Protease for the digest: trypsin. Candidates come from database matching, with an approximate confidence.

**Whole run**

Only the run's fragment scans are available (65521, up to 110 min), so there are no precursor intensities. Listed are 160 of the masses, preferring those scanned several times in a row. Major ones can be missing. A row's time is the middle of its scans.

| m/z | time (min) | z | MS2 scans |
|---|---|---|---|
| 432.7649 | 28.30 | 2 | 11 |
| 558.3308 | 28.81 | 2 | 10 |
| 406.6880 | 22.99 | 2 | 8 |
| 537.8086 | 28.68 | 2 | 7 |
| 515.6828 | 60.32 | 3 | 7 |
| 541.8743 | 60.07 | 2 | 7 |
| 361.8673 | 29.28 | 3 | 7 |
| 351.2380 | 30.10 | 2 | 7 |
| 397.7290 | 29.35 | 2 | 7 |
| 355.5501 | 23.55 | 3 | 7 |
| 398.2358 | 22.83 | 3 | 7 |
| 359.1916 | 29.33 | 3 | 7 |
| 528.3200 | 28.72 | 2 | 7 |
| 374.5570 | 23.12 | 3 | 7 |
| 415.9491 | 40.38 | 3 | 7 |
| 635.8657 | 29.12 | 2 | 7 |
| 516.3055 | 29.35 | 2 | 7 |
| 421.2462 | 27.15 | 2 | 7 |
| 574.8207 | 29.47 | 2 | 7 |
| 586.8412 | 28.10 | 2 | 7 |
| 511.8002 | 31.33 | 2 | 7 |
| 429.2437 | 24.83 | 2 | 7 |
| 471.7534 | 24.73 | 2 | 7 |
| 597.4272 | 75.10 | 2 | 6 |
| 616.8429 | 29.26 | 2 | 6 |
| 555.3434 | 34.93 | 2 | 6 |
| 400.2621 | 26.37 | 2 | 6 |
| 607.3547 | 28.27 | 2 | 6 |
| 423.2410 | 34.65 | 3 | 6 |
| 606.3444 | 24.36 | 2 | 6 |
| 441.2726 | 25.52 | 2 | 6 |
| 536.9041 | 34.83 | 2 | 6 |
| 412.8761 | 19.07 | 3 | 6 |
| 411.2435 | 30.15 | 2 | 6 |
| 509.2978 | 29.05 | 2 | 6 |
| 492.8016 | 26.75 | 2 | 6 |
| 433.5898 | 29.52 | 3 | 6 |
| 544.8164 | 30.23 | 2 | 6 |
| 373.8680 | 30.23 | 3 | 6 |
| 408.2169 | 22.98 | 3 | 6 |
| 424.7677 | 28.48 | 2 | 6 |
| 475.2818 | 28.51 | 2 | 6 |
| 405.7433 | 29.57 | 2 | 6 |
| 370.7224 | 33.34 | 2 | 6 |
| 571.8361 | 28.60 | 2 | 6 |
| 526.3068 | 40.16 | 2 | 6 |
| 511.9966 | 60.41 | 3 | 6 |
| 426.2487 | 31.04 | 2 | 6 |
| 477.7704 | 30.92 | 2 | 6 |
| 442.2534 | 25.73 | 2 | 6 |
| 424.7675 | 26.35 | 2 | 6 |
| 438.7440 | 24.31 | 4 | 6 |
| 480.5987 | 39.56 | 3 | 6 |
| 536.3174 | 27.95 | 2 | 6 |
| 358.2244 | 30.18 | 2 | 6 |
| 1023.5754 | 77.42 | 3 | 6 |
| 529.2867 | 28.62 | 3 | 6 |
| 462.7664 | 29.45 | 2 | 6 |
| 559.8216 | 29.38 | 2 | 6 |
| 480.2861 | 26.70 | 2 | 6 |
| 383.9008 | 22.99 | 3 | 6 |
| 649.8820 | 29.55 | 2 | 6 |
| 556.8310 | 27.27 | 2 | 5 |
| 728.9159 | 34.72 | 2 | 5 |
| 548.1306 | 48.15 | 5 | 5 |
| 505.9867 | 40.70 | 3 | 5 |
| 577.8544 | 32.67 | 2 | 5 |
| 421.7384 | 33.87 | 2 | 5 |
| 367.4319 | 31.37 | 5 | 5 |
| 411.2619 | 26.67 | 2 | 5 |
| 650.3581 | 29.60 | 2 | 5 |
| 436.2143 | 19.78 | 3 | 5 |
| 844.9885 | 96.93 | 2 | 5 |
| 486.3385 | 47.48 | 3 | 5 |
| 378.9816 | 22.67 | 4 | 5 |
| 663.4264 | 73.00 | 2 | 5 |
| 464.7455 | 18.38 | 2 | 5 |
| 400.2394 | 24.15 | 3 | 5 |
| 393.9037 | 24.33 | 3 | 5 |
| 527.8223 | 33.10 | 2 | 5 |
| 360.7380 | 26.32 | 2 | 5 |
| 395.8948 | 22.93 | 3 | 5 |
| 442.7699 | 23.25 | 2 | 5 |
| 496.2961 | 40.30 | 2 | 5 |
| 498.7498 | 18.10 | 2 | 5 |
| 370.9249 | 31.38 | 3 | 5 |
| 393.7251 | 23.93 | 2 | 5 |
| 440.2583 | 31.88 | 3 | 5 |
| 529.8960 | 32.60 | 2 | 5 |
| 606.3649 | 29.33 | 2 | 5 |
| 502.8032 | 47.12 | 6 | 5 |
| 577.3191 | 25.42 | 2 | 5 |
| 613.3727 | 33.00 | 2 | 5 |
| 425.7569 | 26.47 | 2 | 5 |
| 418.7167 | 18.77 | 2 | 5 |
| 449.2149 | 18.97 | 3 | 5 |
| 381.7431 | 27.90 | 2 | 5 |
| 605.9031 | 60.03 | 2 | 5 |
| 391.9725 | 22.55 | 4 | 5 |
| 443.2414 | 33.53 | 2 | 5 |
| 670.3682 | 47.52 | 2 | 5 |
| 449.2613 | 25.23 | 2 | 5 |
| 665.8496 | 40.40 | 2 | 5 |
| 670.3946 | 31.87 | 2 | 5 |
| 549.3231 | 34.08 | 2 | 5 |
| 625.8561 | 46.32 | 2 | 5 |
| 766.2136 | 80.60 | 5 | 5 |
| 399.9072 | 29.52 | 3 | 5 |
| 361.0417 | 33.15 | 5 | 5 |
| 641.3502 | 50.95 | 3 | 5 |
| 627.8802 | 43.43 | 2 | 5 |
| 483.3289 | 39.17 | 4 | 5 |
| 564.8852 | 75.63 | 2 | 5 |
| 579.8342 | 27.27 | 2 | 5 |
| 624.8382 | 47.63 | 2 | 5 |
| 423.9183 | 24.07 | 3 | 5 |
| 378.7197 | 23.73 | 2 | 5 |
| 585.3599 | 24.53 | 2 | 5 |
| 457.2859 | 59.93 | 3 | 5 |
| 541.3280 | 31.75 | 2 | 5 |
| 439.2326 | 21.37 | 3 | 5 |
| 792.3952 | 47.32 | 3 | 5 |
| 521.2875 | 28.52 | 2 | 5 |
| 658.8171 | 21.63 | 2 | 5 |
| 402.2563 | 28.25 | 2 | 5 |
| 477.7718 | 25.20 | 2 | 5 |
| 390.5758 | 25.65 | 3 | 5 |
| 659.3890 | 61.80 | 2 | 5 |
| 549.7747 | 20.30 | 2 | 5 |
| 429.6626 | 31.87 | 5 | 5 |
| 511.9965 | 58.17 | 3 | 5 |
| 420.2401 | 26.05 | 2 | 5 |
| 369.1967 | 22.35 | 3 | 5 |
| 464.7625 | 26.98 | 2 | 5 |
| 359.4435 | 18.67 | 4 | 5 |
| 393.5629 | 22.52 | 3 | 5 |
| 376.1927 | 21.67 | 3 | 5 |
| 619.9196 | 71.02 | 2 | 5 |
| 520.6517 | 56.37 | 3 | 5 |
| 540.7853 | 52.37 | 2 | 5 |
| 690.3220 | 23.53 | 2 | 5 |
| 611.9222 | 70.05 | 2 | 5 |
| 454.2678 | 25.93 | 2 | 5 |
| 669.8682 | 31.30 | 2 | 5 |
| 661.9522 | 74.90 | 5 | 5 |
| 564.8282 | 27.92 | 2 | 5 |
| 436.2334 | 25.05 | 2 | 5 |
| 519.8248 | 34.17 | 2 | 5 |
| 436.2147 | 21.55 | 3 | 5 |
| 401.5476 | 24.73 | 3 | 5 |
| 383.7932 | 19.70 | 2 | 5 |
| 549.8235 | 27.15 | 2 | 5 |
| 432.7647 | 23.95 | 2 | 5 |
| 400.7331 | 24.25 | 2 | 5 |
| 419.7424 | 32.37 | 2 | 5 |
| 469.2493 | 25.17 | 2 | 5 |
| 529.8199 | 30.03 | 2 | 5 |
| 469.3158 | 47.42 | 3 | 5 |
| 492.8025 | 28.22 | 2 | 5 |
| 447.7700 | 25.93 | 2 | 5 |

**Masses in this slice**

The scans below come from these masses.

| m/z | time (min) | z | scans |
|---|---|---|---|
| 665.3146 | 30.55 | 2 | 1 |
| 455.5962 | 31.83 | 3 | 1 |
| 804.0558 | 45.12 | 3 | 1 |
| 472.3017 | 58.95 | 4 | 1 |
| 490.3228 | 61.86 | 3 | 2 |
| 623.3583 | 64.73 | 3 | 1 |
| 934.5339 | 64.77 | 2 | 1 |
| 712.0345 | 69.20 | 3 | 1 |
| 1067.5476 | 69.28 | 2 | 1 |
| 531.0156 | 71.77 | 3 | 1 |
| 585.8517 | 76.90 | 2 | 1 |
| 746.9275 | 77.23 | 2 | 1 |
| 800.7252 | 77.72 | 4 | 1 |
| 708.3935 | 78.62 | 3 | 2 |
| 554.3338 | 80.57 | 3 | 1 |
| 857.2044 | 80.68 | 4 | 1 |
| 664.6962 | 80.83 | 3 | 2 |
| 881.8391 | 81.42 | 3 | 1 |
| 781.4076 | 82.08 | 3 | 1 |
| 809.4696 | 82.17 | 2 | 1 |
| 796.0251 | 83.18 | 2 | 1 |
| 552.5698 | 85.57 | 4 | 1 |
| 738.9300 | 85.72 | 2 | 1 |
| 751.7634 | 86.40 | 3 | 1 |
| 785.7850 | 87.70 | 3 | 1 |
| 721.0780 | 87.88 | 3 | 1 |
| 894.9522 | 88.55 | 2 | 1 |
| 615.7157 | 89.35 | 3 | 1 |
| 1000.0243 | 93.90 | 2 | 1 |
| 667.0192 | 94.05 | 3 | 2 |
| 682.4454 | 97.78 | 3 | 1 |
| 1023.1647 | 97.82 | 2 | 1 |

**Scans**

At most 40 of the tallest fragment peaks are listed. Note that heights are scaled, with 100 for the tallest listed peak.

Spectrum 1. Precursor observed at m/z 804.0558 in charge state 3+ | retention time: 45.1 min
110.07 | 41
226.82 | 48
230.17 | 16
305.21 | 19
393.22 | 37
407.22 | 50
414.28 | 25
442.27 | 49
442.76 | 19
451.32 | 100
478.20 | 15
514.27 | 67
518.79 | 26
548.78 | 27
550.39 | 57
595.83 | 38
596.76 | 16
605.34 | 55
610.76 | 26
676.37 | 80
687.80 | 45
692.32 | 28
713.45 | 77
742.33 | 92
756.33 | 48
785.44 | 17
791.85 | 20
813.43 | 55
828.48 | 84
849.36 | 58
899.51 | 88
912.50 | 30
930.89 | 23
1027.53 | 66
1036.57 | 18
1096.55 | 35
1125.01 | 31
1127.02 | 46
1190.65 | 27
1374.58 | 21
Explained peaks: nothing assigned
Peptide: not identified

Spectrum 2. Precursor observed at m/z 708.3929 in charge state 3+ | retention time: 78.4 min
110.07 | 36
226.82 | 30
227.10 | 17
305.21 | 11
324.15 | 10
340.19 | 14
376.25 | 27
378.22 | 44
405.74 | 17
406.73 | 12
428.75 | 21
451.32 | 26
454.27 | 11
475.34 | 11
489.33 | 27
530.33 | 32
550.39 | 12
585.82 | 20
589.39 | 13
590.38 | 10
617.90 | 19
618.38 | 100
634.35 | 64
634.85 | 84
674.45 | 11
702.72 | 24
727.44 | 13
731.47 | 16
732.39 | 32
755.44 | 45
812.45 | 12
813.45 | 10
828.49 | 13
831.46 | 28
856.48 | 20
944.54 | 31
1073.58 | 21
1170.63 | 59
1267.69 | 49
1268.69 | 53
Explained peaks: 530.33 = y4, 732.39 = y6 +SD, 831.46 = y7 +V, 944.54 = y8 +L, 1073.58 = y9 +E, 1170.63 = y10 +P, 585.82 = y10(2+), 1267.69 = y11 +P, 634.35 = y11(2+), 376.25 = b1 +[TMTpro]-A, 489.33 = b2 +L, 618.38 = b3 +E, 755.44 = b4 +H, 378.22 = b4(2+), 856.48 = b5 +T, 428.75 = b5(2+), 813.45 = y7-H2O, 590.38 = a3, 727.44 = a4, 828.49 = a5, 702.72 = prec-NH3(3+), 227.10 = internal-PE, 324.15 = internal-PPE, 340.19 = internal-PEL, 110.07 = Imm-H, 305.21 = tag ion, 634.85 = y11(2+) M+1, 1268.69 = y11 M+1
Peptide: [TMTpro]-ALEHTPPELVSDIIER (0.99)

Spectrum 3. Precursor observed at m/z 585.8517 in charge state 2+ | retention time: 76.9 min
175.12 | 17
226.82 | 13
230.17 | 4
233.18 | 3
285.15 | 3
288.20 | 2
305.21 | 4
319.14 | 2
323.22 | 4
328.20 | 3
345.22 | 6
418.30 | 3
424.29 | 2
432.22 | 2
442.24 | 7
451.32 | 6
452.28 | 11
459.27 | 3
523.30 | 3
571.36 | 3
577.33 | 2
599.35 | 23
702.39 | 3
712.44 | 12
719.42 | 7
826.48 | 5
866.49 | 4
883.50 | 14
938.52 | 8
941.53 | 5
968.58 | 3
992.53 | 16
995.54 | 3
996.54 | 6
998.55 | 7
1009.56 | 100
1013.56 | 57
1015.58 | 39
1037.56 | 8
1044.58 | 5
Explained peaks: 175.12 = y1 +R, 288.20 = y2 +I, 345.22 = y3 +G, 459.27 = y4 +N, 719.42 = y6 +FI, 452.28 = b1 +[TMTpro]-F, 599.35 = b2 +F, 712.44 = b3 +I, 826.48 = b4 +N, 883.50 = b5 +G, 328.20 = y3-NH3, 442.24 = y4-NH3, 702.39 = y6-NH3, 424.29 = a1, 571.36 = a2, 577.33 = prec-NH3(2+), 285.15 = internal-ING, 432.22 = internal-FING, 305.21 = tag ion
Peptide: [TMTpro]-FFINGIR (0.99)

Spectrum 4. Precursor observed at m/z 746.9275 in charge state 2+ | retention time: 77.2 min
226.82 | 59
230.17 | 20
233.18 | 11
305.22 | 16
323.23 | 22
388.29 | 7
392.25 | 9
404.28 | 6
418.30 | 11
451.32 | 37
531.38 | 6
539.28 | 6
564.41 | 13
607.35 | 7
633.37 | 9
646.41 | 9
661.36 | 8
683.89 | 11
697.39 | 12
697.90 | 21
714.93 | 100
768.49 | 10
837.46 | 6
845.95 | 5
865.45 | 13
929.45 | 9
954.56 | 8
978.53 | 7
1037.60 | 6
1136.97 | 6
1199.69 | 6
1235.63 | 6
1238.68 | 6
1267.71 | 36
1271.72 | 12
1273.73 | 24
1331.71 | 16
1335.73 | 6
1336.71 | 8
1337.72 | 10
Explained peaks: 451.32 = y1 +K[TMTpro], 564.41 = y2 +L, 768.49 = y4 +GF, 954.56 = y5 +W, 392.25 = b1 +[TMTpro]-S, 539.28 = b2 +M[Oxidation], 929.45 = b5 +WGF, 661.36 = b3-CH4SO, 865.45 = b5-CH4SO, 978.53 = b6-CH4SO, 714.93 = prec-CH4SO(2+), 305.22 = tag ion
Peptide: [TMTpro]-SM[Oxidation]WGFLK[TMTpro] (0.98)

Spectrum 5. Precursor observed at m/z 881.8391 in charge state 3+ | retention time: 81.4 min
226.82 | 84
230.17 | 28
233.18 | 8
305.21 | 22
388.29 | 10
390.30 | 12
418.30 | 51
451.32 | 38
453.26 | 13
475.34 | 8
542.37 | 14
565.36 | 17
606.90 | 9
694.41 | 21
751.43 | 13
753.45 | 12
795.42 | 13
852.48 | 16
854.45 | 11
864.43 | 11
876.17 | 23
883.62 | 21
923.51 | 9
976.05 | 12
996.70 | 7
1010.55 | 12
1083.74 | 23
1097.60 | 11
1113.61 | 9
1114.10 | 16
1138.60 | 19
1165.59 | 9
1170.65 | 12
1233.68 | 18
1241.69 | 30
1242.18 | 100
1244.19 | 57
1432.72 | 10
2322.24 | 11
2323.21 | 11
Explained peaks: 451.32 = y1 +K[TMTpro], 883.62 = y2 +K[TMTpro], 996.70 = y3 +L, 1083.74 = y4 +S, 542.37 = y4(2+), 753.45 = y7(2+) +MYQ, 1113.61 = y14(2+), 418.30 = b1 +[TMTpro]-L, 565.36 = b2 +F, 694.41 = b3 +E, 751.43 = b4 +G, 852.48 = b5 +T, 923.51 = b6 +A, 1010.55 = b7 +S, 1138.60 = b8 +Q, 1432.72 = b10 +MY, 390.30 = a1, 876.17 = prec-NH3(3+), 305.21 = tag ion
Peptide: [TMTpro]-LFEGTASQMYQSLK[TMTpro]K[TMTpro] (0.99)

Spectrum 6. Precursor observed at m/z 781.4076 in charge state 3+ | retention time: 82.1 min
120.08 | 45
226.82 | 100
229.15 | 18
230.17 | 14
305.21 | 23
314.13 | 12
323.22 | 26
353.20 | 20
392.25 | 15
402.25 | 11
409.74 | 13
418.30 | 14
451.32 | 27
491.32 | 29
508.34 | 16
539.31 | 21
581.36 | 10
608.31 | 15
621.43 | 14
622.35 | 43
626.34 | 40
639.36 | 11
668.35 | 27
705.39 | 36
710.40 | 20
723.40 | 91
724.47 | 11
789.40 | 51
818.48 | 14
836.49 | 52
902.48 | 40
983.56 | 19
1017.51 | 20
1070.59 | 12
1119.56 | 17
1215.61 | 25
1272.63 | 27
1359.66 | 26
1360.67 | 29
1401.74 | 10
Explained peaks: 402.25 = y3 +QVR, 539.31 = y4 +H, 626.34 = y5 +S, 789.40 = y6 +Y, 902.48 = y7 +I, 1017.51 = y8 +D, 1215.61 = y10 +PT, 608.31 = y10(2+), 1272.63 = y11 +G, 1359.66 = y12 +S, 392.25 = b1 +[TMTpro]-S, 491.32 = b2 +V, 622.35 = b3 +M, 723.40 = b4 +T, 836.49 = b5 +L, 983.56 = b6 +F, 1070.59 = b7 +S, 705.39 = b4-H2O, 818.48 = b5-H2O, 314.13 = internal-PTD, 120.08 = Imm-F, 305.21 = tag ion, 1360.67 = y12 M+1
Peptide: [TMTpro]-SVMTLFSGPTDIYSHQVR (0.99)

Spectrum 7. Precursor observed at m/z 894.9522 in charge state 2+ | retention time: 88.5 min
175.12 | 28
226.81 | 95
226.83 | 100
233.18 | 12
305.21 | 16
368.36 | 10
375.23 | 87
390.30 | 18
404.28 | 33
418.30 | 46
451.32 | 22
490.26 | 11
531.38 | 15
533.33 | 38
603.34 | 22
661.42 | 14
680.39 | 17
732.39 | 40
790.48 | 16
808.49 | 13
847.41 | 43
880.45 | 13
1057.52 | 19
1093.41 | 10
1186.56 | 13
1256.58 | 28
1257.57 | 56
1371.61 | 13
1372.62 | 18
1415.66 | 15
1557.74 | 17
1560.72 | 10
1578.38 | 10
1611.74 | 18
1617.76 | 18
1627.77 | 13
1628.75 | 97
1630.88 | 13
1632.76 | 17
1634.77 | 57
Explained peaks: 175.12 = y1 +R, 375.23 = y3 +SL, 490.26 = y4 +D, 603.34 = y5 +I, 732.39 = y6 +E, 847.41 = y7 +D, 1256.58 = y10 +FFD, 1371.61 = y11 +D, 418.30 = b1 +[TMTpro]-L, 533.33 = b2 +D, 680.39 = b3 +F, 1057.52 = b6 +FDD, 1186.56 = b7 +E, 390.30 = a1, 305.21 = tag ion, 1372.62 = y11 M+1
Peptide: [TMTpro]-LDFFDDEIDSLR (0.99)

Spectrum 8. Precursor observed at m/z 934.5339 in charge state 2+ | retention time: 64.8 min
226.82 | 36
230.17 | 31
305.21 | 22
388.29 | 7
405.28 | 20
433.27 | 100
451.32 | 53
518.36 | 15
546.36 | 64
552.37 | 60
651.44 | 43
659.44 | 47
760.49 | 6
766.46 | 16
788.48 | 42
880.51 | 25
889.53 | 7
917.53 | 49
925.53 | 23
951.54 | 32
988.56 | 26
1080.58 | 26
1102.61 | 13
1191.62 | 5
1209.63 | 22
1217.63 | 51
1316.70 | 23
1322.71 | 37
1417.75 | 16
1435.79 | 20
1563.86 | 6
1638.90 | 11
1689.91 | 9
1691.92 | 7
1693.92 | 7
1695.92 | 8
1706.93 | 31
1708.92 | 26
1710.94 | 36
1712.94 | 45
Explained peaks: 451.32 = y1 +K[TMTpro], 552.37 = y2 +T, 651.44 = y3 +V, 766.46 = y4 +D, 880.51 = y5 +N, 951.54 = y6 +A, 1080.58 = y7 +E, 1209.63 = y8 +E, 1322.71 = y9 +L, 1435.79 = y10 +I, 433.27 = b1 +[TMTpro]-Q, 546.36 = b2 +I, 659.44 = b3 +L, 788.48 = b4 +E, 917.53 = b5 +E, 988.56 = b6 +A, 1102.61 = b7 +N, 1217.63 = b8 +D, 1316.70 = b9 +V, 1417.75 = b10 +T, 1191.62 = y8-H2O, 405.28 = a1, 518.36 = a2, 760.49 = a4, 889.53 = a5, 925.53 = prec-H2O(2+), 305.21 = tag ion
Peptide: [TMTpro]-QILEEANDVTK[TMTpro] (0.99)

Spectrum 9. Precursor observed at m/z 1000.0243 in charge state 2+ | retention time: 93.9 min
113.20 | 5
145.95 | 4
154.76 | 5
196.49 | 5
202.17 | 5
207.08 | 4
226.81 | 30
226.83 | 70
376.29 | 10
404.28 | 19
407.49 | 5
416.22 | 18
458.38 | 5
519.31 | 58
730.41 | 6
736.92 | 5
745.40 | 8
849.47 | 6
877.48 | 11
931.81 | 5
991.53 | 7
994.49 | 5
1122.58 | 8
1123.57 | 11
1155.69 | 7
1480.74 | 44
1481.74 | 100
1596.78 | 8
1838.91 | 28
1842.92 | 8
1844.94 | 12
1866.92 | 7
Explained peaks: 416.22 = y4, 1122.58 = y10, 1480.74 = y13 +PNF, 404.28 = b1 +[TMTpro]-V, 519.31 = b2 +D, 730.41 = b4 +PN, 877.48 = b5 +F, 376.29 = a1, 849.47 = a5
Peptide: [TMTpro]-VDPNFPFAMLFPGSR (0.90)

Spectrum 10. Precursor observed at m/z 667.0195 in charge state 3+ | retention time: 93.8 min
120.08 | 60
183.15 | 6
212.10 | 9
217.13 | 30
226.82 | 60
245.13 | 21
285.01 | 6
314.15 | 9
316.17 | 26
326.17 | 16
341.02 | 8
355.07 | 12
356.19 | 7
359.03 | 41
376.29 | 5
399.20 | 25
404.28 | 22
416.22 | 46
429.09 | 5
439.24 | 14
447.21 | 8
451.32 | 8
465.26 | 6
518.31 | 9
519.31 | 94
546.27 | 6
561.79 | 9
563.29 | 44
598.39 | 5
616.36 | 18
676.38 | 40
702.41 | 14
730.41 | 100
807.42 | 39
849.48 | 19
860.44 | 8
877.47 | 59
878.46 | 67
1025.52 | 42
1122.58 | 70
The same neutral mass as scan 9, at another charge and at about the same time. Shared peaks include that scan's b1, b2, b4, b5, y4 and y10.
Explained peaks: 416.22 = y4, 563.29 = y5 +F, 676.38 = y6 +L, 807.42 = y7 +M, 878.46 = y8 +A, 1025.52 = y9 +F, 1122.58 = y10 +P, 561.79 = y10(2+), 404.28 = b1 +[TMTpro]-V, 519.31 = b2 +D, 616.36 = b3 +P, 730.41 = b4 +N, 877.47 = b5 +F, 399.20 = y4-NH3, 546.27 = y5-NH3, 860.44 = b5-NH3, 376.29 = a1, 702.41 = a4, 849.48 = a5, 212.10 = internal-PN, 217.13 = internal-FP-CO, 245.13 = internal-FP, 316.17 = internal-PFA, 447.21 = internal-PFAM, 120.08 = Imm-F
Peptide: [TMTpro]-VDPNFPFAMLFPGSR (0.99)

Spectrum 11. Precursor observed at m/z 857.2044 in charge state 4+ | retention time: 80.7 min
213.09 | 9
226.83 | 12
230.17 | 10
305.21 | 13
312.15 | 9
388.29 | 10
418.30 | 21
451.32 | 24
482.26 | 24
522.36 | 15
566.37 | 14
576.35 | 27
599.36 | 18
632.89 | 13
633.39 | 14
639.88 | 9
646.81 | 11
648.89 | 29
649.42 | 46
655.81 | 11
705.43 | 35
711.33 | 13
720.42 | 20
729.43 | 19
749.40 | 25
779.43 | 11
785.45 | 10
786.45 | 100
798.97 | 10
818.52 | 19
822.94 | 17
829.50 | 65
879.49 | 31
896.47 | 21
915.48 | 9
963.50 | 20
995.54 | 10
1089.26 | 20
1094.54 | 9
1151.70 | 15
Explained peaks: 451.32 = y1 +K[TMTpro], 649.42 = y3 +PT, 749.40 = b4, 896.47 = b5 +F, 995.54 = b6 +V, 305.21 = tag ion
Peptide: [TMTpro]-ETVDFVDNYDGTEK[TMTpro]IPDVMPTK[TMTpro] (0.60)

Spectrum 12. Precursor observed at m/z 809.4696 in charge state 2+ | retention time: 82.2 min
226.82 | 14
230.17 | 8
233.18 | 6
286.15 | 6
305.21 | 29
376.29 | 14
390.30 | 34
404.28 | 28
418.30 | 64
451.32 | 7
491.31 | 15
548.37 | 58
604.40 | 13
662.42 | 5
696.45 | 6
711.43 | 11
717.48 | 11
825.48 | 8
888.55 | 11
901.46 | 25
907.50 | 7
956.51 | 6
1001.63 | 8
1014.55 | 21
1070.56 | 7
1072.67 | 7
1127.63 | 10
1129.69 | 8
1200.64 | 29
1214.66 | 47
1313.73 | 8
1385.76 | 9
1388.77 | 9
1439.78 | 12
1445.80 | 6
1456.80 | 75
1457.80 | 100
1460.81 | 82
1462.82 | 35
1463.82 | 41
Explained peaks: 901.46 = y9, 1014.55 = y10 +L, 1127.63 = y11 +I, 1214.66 = y12 +S, 404.28 = b1 +[TMTpro]-V, 491.31 = b2 +S, 604.40 = b3 +I, 717.48 = b4 +L, 888.55 = b7 +GGG, 1001.63 = b8 +L, 1072.67 = b9 +A, 1129.69 = b10 +G, 286.15 = y2-NH3, 376.29 = a1, 305.21 = tag ion
Peptide: [TMTpro]-VSILGGGLAGWQR (0.99)

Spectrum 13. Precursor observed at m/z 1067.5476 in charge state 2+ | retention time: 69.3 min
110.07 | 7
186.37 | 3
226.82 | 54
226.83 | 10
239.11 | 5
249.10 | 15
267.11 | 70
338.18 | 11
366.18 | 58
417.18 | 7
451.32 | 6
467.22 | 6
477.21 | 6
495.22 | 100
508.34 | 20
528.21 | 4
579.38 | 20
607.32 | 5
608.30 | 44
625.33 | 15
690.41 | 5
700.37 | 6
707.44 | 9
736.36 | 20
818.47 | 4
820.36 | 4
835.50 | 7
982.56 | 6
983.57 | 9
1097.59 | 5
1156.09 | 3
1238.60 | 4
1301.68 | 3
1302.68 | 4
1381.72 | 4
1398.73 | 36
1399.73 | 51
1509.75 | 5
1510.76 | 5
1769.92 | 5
Explained peaks: 451.32 = y1 +K[TMTpro], 508.34 = y2 +G, 579.38 = y3 +A, 707.44 = y4 +Q, 835.50 = y5 +Q, 982.56 = y6 +F, 1097.59 = y7 +D, 1301.68 = y9 +GF, 1398.73 = y10 +P, 267.11 = b2 +[Acetyl]-SH, 366.18 = b3 +V, 495.22 = b4 +E, 608.30 = b5 +L, 736.36 = b6 +Q, 690.41 = y4-NH3, 818.47 = y5-NH3, 1381.72 = y10-NH3, 1509.75 = y11-NH3, 249.10 = b2-H2O, 477.21 = b4-H2O, 239.11 = a2, 338.18 = a3, 467.22 = a4, 417.18 = internal-PGFD, 110.07 = Imm-H, 1302.68 = y9 M+1, 1399.73 = y10 M+1, 1510.76 = y11-NH3 M+1
Peptide: [Acetyl]-SHVELQPGFDFQQAGK[TMTpro] (0.99)

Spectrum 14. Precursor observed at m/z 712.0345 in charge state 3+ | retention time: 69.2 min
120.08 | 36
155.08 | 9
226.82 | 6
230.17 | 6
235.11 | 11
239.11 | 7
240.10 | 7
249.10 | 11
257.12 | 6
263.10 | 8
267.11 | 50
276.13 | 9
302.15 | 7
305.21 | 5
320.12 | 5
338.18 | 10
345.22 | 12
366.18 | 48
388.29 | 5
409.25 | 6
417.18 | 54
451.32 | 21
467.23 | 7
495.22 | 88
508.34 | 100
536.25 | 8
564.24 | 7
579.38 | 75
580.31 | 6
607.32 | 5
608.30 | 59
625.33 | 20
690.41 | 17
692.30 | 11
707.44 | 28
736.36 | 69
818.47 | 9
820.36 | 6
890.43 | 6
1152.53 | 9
The same neutral mass as scan 13, in a different charge state and at about the same time. Recurring here: scan 13's b3, b4, b5, b6, y1, y2, y3 and y4.
Explained peaks: 451.32 = y1 +K[TMTpro], 508.34 = y2 +G, 579.38 = y3 +A, 707.44 = y4 +Q, 267.11 = b2 +[Acetyl]-SH, 366.18 = b3 +V, 495.22 = b4 +E, 608.30 = b5 +L, 736.36 = b6 +Q, 890.43 = b8 +PG, 1152.53 = b10 +FD, 690.41 = y4-NH3, 818.47 = y5-NH3, 249.10 = b2-H2O, 239.11 = a2, 338.18 = a3, 467.23 = a4, 580.31 = a5, 155.08 = internal-PG, 235.11 = internal-FD-CO, 257.12 = internal-QQ, 263.10 = internal-FD, 276.13 = internal-FQ, 302.15 = internal-PGF, 320.12 = internal-GFD, 417.18 = internal-PGFD, 564.24 = internal-PGFDF, 692.30 = internal-PGFDFQ, 120.08 = Imm-F, 305.21 = tag ion
Peptide: [Acetyl]-SHVELQPGFDFQQAGK[TMTpro] (0.99)

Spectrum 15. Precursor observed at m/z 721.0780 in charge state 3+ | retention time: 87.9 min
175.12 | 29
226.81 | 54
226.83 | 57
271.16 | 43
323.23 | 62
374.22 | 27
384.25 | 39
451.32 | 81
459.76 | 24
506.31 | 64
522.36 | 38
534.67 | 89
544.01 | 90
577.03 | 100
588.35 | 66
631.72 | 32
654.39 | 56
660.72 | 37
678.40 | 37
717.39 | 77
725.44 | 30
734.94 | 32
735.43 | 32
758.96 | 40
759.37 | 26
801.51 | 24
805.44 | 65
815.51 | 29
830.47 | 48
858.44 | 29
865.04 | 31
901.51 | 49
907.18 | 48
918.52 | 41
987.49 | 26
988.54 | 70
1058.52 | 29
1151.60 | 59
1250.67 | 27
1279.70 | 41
Explained peaks: 451.32 = y1 +K[TMTpro], 522.36 = y2 +A, 805.44 = b5, 918.52 = b6 +I
Peptide: [TMTpro]-DAVSQIITFGTMAAK[TMTpro] (0.90)

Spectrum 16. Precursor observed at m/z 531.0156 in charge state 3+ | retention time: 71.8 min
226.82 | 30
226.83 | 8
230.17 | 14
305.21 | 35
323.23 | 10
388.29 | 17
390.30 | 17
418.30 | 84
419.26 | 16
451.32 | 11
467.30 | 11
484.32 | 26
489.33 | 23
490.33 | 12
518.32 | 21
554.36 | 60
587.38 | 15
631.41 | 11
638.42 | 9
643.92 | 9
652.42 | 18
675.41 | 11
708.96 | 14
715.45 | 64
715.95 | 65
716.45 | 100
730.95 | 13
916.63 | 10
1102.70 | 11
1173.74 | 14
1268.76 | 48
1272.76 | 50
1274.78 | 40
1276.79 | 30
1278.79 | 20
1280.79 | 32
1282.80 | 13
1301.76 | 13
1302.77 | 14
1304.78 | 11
Explained peaks: 484.32 = y4, 916.63 = y5 +K[TMTpro], 1102.70 = y6 +W, 1173.74 = y7 +A, 587.38 = y7(2+), 418.30 = b1 +[TMTpro]-L, 489.33 = b2 +A, 675.41 = b3 +W, 554.36 = b4(2+) +K[TMTpro], 652.42 = b6(2+) +PV, 708.96 = b7(2+) +L, 467.30 = y4-NH3, 390.30 = a1, 305.21 = tag ion
Peptide: [TMTpro]-LAWK[TMTpro]PVLR (0.99)

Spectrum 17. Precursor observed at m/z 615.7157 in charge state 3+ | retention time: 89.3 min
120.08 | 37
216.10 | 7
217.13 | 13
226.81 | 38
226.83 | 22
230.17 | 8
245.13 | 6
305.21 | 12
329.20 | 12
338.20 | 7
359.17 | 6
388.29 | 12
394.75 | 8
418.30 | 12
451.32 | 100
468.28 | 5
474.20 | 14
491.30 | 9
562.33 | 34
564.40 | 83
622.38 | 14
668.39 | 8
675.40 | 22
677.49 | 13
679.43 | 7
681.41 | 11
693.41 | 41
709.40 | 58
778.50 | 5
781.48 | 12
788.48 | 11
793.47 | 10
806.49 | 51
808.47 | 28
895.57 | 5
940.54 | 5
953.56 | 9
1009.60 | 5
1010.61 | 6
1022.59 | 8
Explained peaks: 451.32 = y1 +K[TMTpro], 564.40 = y2 +L, 677.49 = y3 +I, 418.30 = b1 +[TMTpro]-I, 693.41 = b4 +STS, 806.49 = b5 +L, 953.56 = b6 +F, 675.40 = b4-H2O, 788.48 = b5-H2O, 1022.59 = b7-H2O, 778.50 = a5, 216.10 = internal-SQ, 120.08 = Imm-F, 305.21 = tag ion
Peptide: [TMTpro]-ISTSLFSQILK[TMTpro] (0.99)

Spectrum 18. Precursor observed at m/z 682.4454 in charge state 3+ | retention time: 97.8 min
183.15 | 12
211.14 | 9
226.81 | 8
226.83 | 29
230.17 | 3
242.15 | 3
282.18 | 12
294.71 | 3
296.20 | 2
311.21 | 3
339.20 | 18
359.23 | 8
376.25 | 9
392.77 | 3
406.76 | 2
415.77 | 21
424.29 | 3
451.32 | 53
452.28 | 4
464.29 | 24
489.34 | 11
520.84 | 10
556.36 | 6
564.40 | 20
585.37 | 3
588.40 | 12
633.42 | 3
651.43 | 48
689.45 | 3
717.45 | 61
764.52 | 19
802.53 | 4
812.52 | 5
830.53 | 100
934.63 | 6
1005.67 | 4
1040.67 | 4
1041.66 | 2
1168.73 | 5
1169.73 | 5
Explained peaks: 451.32 = y1 +K[TMTpro], 564.40 = y2 +L, 651.43 = y3 +S, 764.52 = y4 +L, 934.63 = y6 +GL, 1005.67 = y7 +A, 376.25 = b1 +[TMTpro]-A, 489.34 = b2 +L, 588.40 = b3 +V, 717.45 = b4 +E, 830.53 = b5 +L, 1040.67 = b7 +PI, 1168.73 = b9 +AG, 633.42 = y3-H2O, 812.52 = b5-H2O, 689.45 = a4, 802.53 = a5, 183.15 = internal-LP-CO, 211.14 = internal-LP, 242.15 = internal-IAG, 282.18 = internal-PIA, 339.20 = internal-PIAG, 452.28 = internal-PIAGL, 1169.73 = b9 M+1
Peptide: [TMTpro]-ALVELPIAGLLSLK[TMTpro] (0.99)

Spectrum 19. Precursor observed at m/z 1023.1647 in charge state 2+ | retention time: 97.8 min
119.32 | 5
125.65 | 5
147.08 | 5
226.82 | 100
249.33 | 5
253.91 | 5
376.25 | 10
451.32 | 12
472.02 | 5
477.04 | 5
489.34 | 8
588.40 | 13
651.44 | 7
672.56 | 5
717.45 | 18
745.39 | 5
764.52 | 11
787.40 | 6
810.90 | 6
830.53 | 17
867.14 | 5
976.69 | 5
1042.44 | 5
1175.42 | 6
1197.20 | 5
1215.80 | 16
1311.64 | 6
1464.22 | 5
The same neutral mass as scan 18, at another charge and at about the same time. The peaks in common include that scan's b1, b2, b3, b4, b5, y1, y3 and y4.
Explained peaks: 451.32 = y1 +K[TMTpro], 651.44 = y3 +SL, 764.52 = y4 +L, 1215.80 = y9, 376.25 = b1 +[TMTpro]-A, 489.34 = b2 +L, 588.40 = b3 +V, 717.45 = b4 +E, 830.53 = b5 +L
Peptide: [TMTpro]-ALVELPIAGLLSLK[TMTpro] (0.99)

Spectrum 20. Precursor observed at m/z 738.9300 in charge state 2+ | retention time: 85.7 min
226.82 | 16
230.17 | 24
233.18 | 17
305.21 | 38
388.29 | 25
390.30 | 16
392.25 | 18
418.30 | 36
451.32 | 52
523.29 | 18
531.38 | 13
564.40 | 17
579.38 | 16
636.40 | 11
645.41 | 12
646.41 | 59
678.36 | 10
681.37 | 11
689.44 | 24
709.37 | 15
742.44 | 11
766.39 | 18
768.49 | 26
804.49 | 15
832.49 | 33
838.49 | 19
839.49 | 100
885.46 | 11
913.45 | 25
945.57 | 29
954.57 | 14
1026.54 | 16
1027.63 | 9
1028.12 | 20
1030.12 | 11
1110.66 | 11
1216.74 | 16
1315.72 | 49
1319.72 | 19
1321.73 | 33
Relative to scan 4, this peptide measures about 16.00 Da lighter. The peaks in common include scan 4's b1, y1, y2, y4 and y5. Moved by the same mass: that scan's b2 to 523.29, b5 to 913.45.
Explained peaks: 451.32 = y1 +K[TMTpro], 564.40 = y2 +L, 768.49 = y4 +GF, 954.57 = y5 +W, 392.25 = b1 +[TMTpro]-S, 523.29 = b2 +M, 709.37 = b3 +W, 766.39 = b4 +G, 913.45 = b5 +F, 1026.54 = b6 +L, 681.37 = a3, 885.46 = a5, 305.21 = tag ion
Peptide: [TMTpro]-SMWGFLK[TMTpro] (0.99)

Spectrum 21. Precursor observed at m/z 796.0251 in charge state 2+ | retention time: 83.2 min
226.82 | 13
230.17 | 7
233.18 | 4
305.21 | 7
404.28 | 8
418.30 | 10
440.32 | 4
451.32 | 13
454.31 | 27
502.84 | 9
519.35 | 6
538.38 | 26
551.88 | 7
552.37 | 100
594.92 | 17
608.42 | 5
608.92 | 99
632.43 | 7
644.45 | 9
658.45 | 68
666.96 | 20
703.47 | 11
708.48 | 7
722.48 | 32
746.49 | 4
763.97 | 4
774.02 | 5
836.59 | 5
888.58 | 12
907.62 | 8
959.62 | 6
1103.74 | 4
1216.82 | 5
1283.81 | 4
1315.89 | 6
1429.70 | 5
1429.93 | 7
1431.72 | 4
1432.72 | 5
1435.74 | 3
Explained peaks: 451.32 = y1 +K[TMTpro], 888.58 = y5, 959.62 = y6 +A, 418.30 = b1 +[TMTpro]-L, 519.35 = b2 +T, 632.43 = b3 +I, 703.47 = b4 +A, 305.21 = tag ion
Peptide: [TMTpro]-LTIAPNLLK[TMTpro] (0.90)

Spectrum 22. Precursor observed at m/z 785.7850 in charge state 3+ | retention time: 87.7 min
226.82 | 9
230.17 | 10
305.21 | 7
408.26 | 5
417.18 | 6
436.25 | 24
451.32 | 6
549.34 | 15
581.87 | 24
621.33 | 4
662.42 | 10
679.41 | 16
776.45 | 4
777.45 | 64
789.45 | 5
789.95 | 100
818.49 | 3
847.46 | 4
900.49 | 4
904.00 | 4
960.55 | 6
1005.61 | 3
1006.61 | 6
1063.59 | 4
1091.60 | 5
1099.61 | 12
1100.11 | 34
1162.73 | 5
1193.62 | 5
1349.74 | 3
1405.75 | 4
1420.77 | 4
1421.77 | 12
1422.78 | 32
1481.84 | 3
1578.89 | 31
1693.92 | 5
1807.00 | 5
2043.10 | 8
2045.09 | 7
Explained peaks: 451.32 = y1 +K[TMTpro], 679.41 = y3 +PM, 1162.73 = y7, 581.87 = y7(2+), 1481.84 = y10 +GFD, 1578.89 = y11 +P, 789.95 = y11(2+), 1693.92 = y12 +D, 847.46 = y12(2+), 1807.00 = y13 +L, 904.00 = y13(2+), 960.55 = y14(2+) +I, 436.25 = b1 +[TMTpro]-M, 549.34 = b2 +I, 662.42 = b3 +L, 777.45 = b4 +D, 1193.62 = b8, 818.49 = y4-NH3, 408.26 = a1, 417.18 = internal-DPGF, 305.21 = tag ion
Peptide: [TMTpro]-MILDPGFDLTLRPMK[TMTpro] (0.99)

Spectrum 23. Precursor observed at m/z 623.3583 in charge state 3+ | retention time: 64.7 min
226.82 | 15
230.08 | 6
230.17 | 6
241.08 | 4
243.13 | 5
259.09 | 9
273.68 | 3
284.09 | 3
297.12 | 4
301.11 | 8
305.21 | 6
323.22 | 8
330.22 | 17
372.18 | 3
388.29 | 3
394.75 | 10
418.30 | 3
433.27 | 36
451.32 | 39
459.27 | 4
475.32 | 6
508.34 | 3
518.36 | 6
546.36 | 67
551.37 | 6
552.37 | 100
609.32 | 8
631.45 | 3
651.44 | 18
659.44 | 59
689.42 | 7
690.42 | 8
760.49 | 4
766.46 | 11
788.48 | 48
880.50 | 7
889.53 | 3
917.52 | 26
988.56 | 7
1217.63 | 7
The same neutral mass as scan 8, in a different charge state and at about the same time. Shared peaks include that scan's b5, b6, b8, y1, y2, y3, y4 and y5.
Explained peaks: 451.32 = y1 +K[TMTpro], 552.37 = y2 +T, 651.44 = y3 +V, 766.46 = y4 +D, 880.50 = y5 +N, 433.27 = b1 +[TMTpro]-Q, 546.36 = b2 +I, 659.44 = b3 +L, 788.48 = b4 +E, 917.52 = b5 +E, 988.56 = b6 +A, 1217.63 = b8 +ND, 518.36 = a2, 631.45 = a3, 760.49 = a4, 889.53 = a5, 230.08 = internal-ND, 241.08 = internal-EE-H2O, 243.13 = internal-LE, 259.09 = internal-EE, 301.11 = internal-AND, 372.18 = internal-LEE, 305.21 = tag ion
Peptide: [TMTpro]-QILEEANDVTK[TMTpro] (0.99)

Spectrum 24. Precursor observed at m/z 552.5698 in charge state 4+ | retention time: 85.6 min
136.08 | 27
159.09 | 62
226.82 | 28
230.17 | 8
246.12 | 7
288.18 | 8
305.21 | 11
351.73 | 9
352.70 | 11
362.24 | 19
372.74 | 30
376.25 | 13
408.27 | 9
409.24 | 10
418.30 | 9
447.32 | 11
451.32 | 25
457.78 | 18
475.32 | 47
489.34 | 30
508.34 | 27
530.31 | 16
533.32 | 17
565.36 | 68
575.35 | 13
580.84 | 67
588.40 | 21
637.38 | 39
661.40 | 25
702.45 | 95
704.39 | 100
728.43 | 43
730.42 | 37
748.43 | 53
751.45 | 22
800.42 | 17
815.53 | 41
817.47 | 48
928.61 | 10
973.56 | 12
Explained peaks: 372.74 = y3(2+) +HK[TMTpro]R, 530.31 = y6(2+) +TVD, 580.84 = y7(2+) +T, 637.38 = y8(2+) +L, 730.42 = y9(2+) +W, 362.24 = b1 +[TMTpro]-G, 475.32 = b2 +I, 661.40 = b3 +W, 748.43 = b4 +S, 447.32 = a2, 159.09 = Imm-W, 305.21 = tag ion
Peptide: [TMTpro]-GIWSWLTTVDHK[TMTpro]R (0.65) / [TMTpro]-GLWSWLTTVDHK[TMTpro]R (0.35)

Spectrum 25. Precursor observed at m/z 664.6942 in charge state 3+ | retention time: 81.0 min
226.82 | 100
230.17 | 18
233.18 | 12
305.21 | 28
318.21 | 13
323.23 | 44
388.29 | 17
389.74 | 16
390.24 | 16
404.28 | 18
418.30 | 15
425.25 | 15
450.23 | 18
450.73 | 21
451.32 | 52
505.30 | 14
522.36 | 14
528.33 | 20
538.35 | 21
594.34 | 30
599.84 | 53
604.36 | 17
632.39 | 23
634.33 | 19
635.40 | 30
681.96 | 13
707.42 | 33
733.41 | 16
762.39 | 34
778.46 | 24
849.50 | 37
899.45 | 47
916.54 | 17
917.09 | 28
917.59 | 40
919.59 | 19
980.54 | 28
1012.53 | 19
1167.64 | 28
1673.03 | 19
Explained peaks: 634.33 = y5, 762.39 = y6 +Q, 899.45 = y7 +H, 450.23 = y7(2+), 1012.53 = y8 +I, 594.34 = b3 +[TMTpro]-STT, 707.42 = b4 +L, 778.46 = b5 +A, 849.50 = b6 +A, 980.54 = b7 +M, 305.21 = tag ion
Peptide: [TMTpro]-STTLAAMIHQINMTR (0.99)

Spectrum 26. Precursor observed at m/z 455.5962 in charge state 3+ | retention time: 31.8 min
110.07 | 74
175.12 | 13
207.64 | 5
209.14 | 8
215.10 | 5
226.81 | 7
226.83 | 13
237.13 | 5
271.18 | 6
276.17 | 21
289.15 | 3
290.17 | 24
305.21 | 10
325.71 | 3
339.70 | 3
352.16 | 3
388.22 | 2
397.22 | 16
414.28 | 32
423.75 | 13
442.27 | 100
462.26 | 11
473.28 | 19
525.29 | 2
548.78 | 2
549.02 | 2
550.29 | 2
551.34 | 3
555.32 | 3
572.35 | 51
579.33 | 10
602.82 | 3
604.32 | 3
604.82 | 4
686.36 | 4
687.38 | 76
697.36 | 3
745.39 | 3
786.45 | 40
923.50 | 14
Explained peaks: 175.12 = y1 +R, 473.28 = y4 +GQI, 572.35 = y5 +V, 687.38 = y6 +D, 786.45 = y7 +V, 923.50 = y8 +H, 462.26 = y8(2+), 442.27 = b1 +[TMTpro]-H, 579.33 = b2 +H, 290.17 = b2(2+), 339.70 = b3(2+) +V, 397.22 = b4(2+) +D, 271.18 = y2-NH3, 555.32 = y5-NH3, 414.28 = a1, 551.34 = a2, 209.14 = internal-HV-CO, 215.10 = internal-VD, 237.13 = internal-HV, 352.16 = internal-HVD, 110.07 = Imm-H, 305.21 = tag ion
Peptide: [TMTpro]-HHVDVGQIR (0.99)

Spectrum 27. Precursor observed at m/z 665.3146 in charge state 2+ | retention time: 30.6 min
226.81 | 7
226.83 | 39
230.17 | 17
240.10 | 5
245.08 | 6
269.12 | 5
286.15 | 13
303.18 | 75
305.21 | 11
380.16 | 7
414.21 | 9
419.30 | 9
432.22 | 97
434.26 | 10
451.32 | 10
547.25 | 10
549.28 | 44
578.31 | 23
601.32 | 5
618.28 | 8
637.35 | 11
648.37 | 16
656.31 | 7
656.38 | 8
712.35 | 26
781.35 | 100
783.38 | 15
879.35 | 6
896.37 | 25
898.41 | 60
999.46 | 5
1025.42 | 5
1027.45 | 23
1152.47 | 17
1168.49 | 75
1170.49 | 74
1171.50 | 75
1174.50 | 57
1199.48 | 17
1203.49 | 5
Explained peaks: 303.18 = y2 +QR, 432.22 = y3 +E, 547.25 = y4 +D, 618.28 = y5 +A, 781.35 = y6 +Y, 896.37 = y7 +D, 434.26 = b1 +[TMTpro]-E, 549.28 = b2 +D, 712.35 = b3 +Y, 783.38 = b4 +A, 898.41 = b5 +D, 1027.45 = b6 +E, 286.15 = y2-NH3, 414.21 = y3-H2O, 879.35 = y7-NH3, 999.46 = a6, 656.31 = prec-H2O(2+), 245.08 = internal-DE, 305.21 = tag ion
Peptide: [TMTpro]-EDYADEQR (0.99)

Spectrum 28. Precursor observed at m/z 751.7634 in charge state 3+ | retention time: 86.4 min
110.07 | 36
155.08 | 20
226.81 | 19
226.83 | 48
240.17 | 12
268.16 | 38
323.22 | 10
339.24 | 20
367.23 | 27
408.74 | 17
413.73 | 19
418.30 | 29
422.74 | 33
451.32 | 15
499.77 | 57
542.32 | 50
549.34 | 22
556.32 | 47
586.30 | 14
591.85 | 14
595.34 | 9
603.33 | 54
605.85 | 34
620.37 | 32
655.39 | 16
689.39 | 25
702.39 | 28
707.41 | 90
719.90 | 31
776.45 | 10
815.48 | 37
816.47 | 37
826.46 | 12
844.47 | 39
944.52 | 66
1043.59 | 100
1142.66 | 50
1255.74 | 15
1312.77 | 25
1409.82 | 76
Explained peaks: 603.33 = y5, 702.39 = y6 +V, 815.48 = y7 +L, 944.52 = y8 +E, 1043.59 = y9 +V, 1142.66 = y10 +V, 1255.74 = y11 +L, 1312.77 = y12 +G, 1409.82 = y13 +P, 418.30 = b1 +[TMTpro]-L, 549.34 = b2 +M, 620.37 = b3 +A, 707.41 = b4 +S, 844.47 = b5 +H, 422.74 = b5(2+), 499.77 = b7(2+) +PG, 556.32 = b8(2+) +L, 605.85 = b9(2+) +V, 655.39 = b10(2+) +V, 719.90 = b11(2+) +E, 776.45 = b12(2+) +L, 586.30 = y5-NH3, 689.39 = b4-H2O, 826.46 = b5-H2O, 413.73 = b5-H2O(2+), 816.47 = a5, 155.08 = internal-PG, 268.16 = internal-PGL, 367.23 = internal-PGLV, 595.34 = internal-PGLVVE, 110.07 = Imm-H
Peptide: [TMTpro]-LMASHPGLVVELVPMVTR (0.99)

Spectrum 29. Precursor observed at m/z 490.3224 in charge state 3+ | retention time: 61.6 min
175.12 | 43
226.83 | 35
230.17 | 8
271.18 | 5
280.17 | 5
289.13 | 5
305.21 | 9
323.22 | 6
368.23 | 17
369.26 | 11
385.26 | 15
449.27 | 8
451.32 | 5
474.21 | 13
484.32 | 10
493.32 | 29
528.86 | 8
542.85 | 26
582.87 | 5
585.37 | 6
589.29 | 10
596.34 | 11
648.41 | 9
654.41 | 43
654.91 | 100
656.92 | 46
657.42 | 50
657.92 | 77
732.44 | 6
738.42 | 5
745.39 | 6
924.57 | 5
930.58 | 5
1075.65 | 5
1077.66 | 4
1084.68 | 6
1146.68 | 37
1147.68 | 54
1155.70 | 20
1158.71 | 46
Explained peaks: 175.12 = y1 +R, 385.26 = y3 +PL, 484.32 = y4 +V, 585.37 = y5 +T, 732.44 = y6 +F, 369.26 = b1(2+) +[TMTpro]-K[TMTpro], 493.32 = b3(2+) +FT, 542.85 = b4(2+) +V, 271.18 = y2-NH3, 368.23 = y3-NH3, 582.87 = b5-NH3(2+), 305.21 = tag ion
Peptide: [TMTpro]-K[TMTpro]FTVPLR (0.99)

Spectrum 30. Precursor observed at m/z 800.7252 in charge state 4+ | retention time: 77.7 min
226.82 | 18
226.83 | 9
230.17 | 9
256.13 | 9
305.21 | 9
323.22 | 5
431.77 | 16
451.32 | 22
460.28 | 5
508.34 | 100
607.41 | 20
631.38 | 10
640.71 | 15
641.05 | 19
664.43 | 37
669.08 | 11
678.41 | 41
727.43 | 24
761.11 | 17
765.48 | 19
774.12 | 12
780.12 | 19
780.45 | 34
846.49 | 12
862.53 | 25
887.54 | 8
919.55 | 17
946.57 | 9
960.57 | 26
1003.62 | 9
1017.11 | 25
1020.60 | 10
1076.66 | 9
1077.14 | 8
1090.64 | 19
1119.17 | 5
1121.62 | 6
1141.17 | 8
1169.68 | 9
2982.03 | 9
Explained peaks: 451.32 = y1 +K[TMTpro], 508.34 = y2 +G, 607.41 = y3 +V, 664.43 = y4 +G, 765.48 = y5 +T, 862.53 = y6 +P, 431.77 = y6(2+), 919.55 = y7 +G, 460.28 = y7(2+), 1020.60 = y8 +T, 960.57 = b13(2+), 640.71 = b13(3+), 1017.11 = b14(2+) +L, 678.41 = b14(3+), 1090.64 = b15(2+) +F, 727.43 = b15(3+), 1141.17 = b16(2+) +T, 761.11 = b16(3+), 1169.68 = b17(2+) +G, 780.12 = b17(3+), 256.13 = internal-TGP, 305.21 = tag ion, 641.05 = b13(3+) M+1, 780.45 = b17(3+) M+1
Peptide: [TMTpro]-SGLGRPNK[TMTpro]PIGSFLFTGPTGVGK[TMTpro] (0.90)

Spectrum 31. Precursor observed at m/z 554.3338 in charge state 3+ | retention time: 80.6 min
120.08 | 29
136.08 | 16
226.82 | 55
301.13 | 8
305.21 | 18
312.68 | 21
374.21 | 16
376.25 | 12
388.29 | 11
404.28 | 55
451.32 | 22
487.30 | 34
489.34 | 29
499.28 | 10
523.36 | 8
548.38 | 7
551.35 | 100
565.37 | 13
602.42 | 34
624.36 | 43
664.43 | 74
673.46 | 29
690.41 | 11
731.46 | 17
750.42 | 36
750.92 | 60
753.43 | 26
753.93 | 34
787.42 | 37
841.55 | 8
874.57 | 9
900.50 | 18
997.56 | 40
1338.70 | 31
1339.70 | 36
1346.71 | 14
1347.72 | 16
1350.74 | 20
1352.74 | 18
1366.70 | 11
Explained peaks: 374.21 = y3 +QAR, 487.30 = y4 +L, 624.36 = y5 +H, 312.68 = y5(2+), 787.42 = y6 +Y, 900.50 = y7 +L, 997.56 = y8 +P, 499.28 = y8(2+), 404.28 = b1 +[TMTpro]-V, 551.35 = b2 +F, 664.43 = b3 +I, 874.57 = b5 +PL, 523.36 = a2, 301.13 = internal-YH, 120.08 = Imm-F, 136.08 = Imm-Y, 305.21 = tag ion
Peptide: [TMTpro]-VFIPLYHLQAR (0.99)

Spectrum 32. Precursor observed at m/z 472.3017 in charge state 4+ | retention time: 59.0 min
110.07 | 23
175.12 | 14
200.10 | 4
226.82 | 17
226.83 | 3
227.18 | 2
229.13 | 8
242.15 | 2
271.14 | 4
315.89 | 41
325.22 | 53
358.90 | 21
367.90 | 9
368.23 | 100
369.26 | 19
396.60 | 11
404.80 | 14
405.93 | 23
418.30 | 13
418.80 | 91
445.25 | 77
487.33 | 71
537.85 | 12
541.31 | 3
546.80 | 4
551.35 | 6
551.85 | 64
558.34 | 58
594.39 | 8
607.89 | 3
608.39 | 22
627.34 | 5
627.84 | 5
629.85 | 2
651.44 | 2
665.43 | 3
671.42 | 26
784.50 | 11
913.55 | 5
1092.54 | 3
Explained peaks: 175.12 = y1 +R, 445.25 = y5, 558.34 = y6 +L, 671.42 = y7 +L, 784.50 = y8 +L, 913.55 = y9 +E, 369.26 = b1(2+) +[TMTpro]-K[TMTpro], 418.80 = b2(2+) +V, 487.33 = b3(2+) +H, 325.22 = b3(3+), 551.85 = b4(2+) +E, 368.23 = b4(3+), 608.39 = b5(2+) +L, 405.93 = b5(3+), 229.13 = y2-NH3, 541.31 = y6-NH3, 200.10 = internal-GAA, 227.18 = internal-LL, 242.15 = internal-LGA, 271.14 = internal-GAAA, 110.07 = Imm-H
Peptide: [TMTpro]-K[TMTpro]VHELLLGAAAR (0.99)

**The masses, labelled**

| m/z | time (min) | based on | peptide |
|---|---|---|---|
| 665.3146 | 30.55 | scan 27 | [TMTpro]-EDYADEQR |
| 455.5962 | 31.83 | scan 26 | [TMTpro]-HHVDVGQIR |
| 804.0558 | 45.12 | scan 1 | unlabelled |
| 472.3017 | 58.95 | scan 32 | [TMTpro]-K[TMTpro]VHELLLGAAAR |
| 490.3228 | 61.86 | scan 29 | [TMTpro]-K[TMTpro]FTVPLR |
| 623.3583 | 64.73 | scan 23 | [TMTpro]-QILEEANDVTK[TMTpro] |
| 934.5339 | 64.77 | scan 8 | [TMTpro]-QILEEANDVTK[TMTpro] |
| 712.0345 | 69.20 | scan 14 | [Acetyl]-SHVELQPGFDFQQAGK[TMTpro] |
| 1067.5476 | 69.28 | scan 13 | [Acetyl]-SHVELQPGFDFQQAGK[TMTpro] |
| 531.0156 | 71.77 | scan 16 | [TMTpro]-LAWK[TMTpro]PVLR |
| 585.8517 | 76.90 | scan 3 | [TMTpro]-FFINGIR |
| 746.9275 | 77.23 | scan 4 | [TMTpro]-SM[Oxidation]WGFLK[TMTpro] |
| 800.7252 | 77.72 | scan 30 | [TMTpro]-SGLGRPNK[TMTpro]PIGSFLFTGPTGVGK[TMTpro] |
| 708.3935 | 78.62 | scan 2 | [TMTpro]-ALEHTPPELVSDIIER |
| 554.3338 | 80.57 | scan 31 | [TMTpro]-VFIPLYHLQAR |
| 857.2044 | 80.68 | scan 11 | [TMTpro]-ETVDFVDNYDGTEK[TMTpro]IPDVMPTK[TMTpro] (uncertain) |
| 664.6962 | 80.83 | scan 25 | [TMTpro]-STTLAAMIHQINMTR |
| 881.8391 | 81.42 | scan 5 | [TMTpro]-LFEGTASQMYQSLK[TMTpro]K[TMTpro] |
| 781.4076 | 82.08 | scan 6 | [TMTpro]-SVMTLFSGPTDIYSHQVR |
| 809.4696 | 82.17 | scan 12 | [TMTpro]-VSILGGGLAGWQR |
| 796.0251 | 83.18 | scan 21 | [TMTpro]-LTIAPNLLK[TMTpro] |
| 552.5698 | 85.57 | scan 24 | [TMTpro]-GIWSWLTTVDHK[TMTpro]R (I or L uncertain) |
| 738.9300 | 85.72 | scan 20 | [TMTpro]-SMWGFLK[TMTpro] |
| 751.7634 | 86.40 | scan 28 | [TMTpro]-LMASHPGLVVELVPMVTR |
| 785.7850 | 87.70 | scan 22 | [TMTpro]-MILDPGFDLTLRPMK[TMTpro] |
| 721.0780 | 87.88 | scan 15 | [TMTpro]-DAVSQIITFGTMAAK[TMTpro] |
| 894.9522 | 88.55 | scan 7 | [TMTpro]-LDFFDDEIDSLR |
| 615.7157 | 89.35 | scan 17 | [TMTpro]-ISTSLFSQILK[TMTpro] |
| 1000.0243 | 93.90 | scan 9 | [TMTpro]-VDPNFPFAMLFPGSR |
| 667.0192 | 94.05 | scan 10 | [TMTpro]-VDPNFPFAMLFPGSR |
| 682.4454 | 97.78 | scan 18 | [TMTpro]-ALVELPIAGLLSLK[TMTpro] |
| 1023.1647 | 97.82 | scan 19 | [TMTpro]-ALVELPIAGLLSLK[TMTpro] |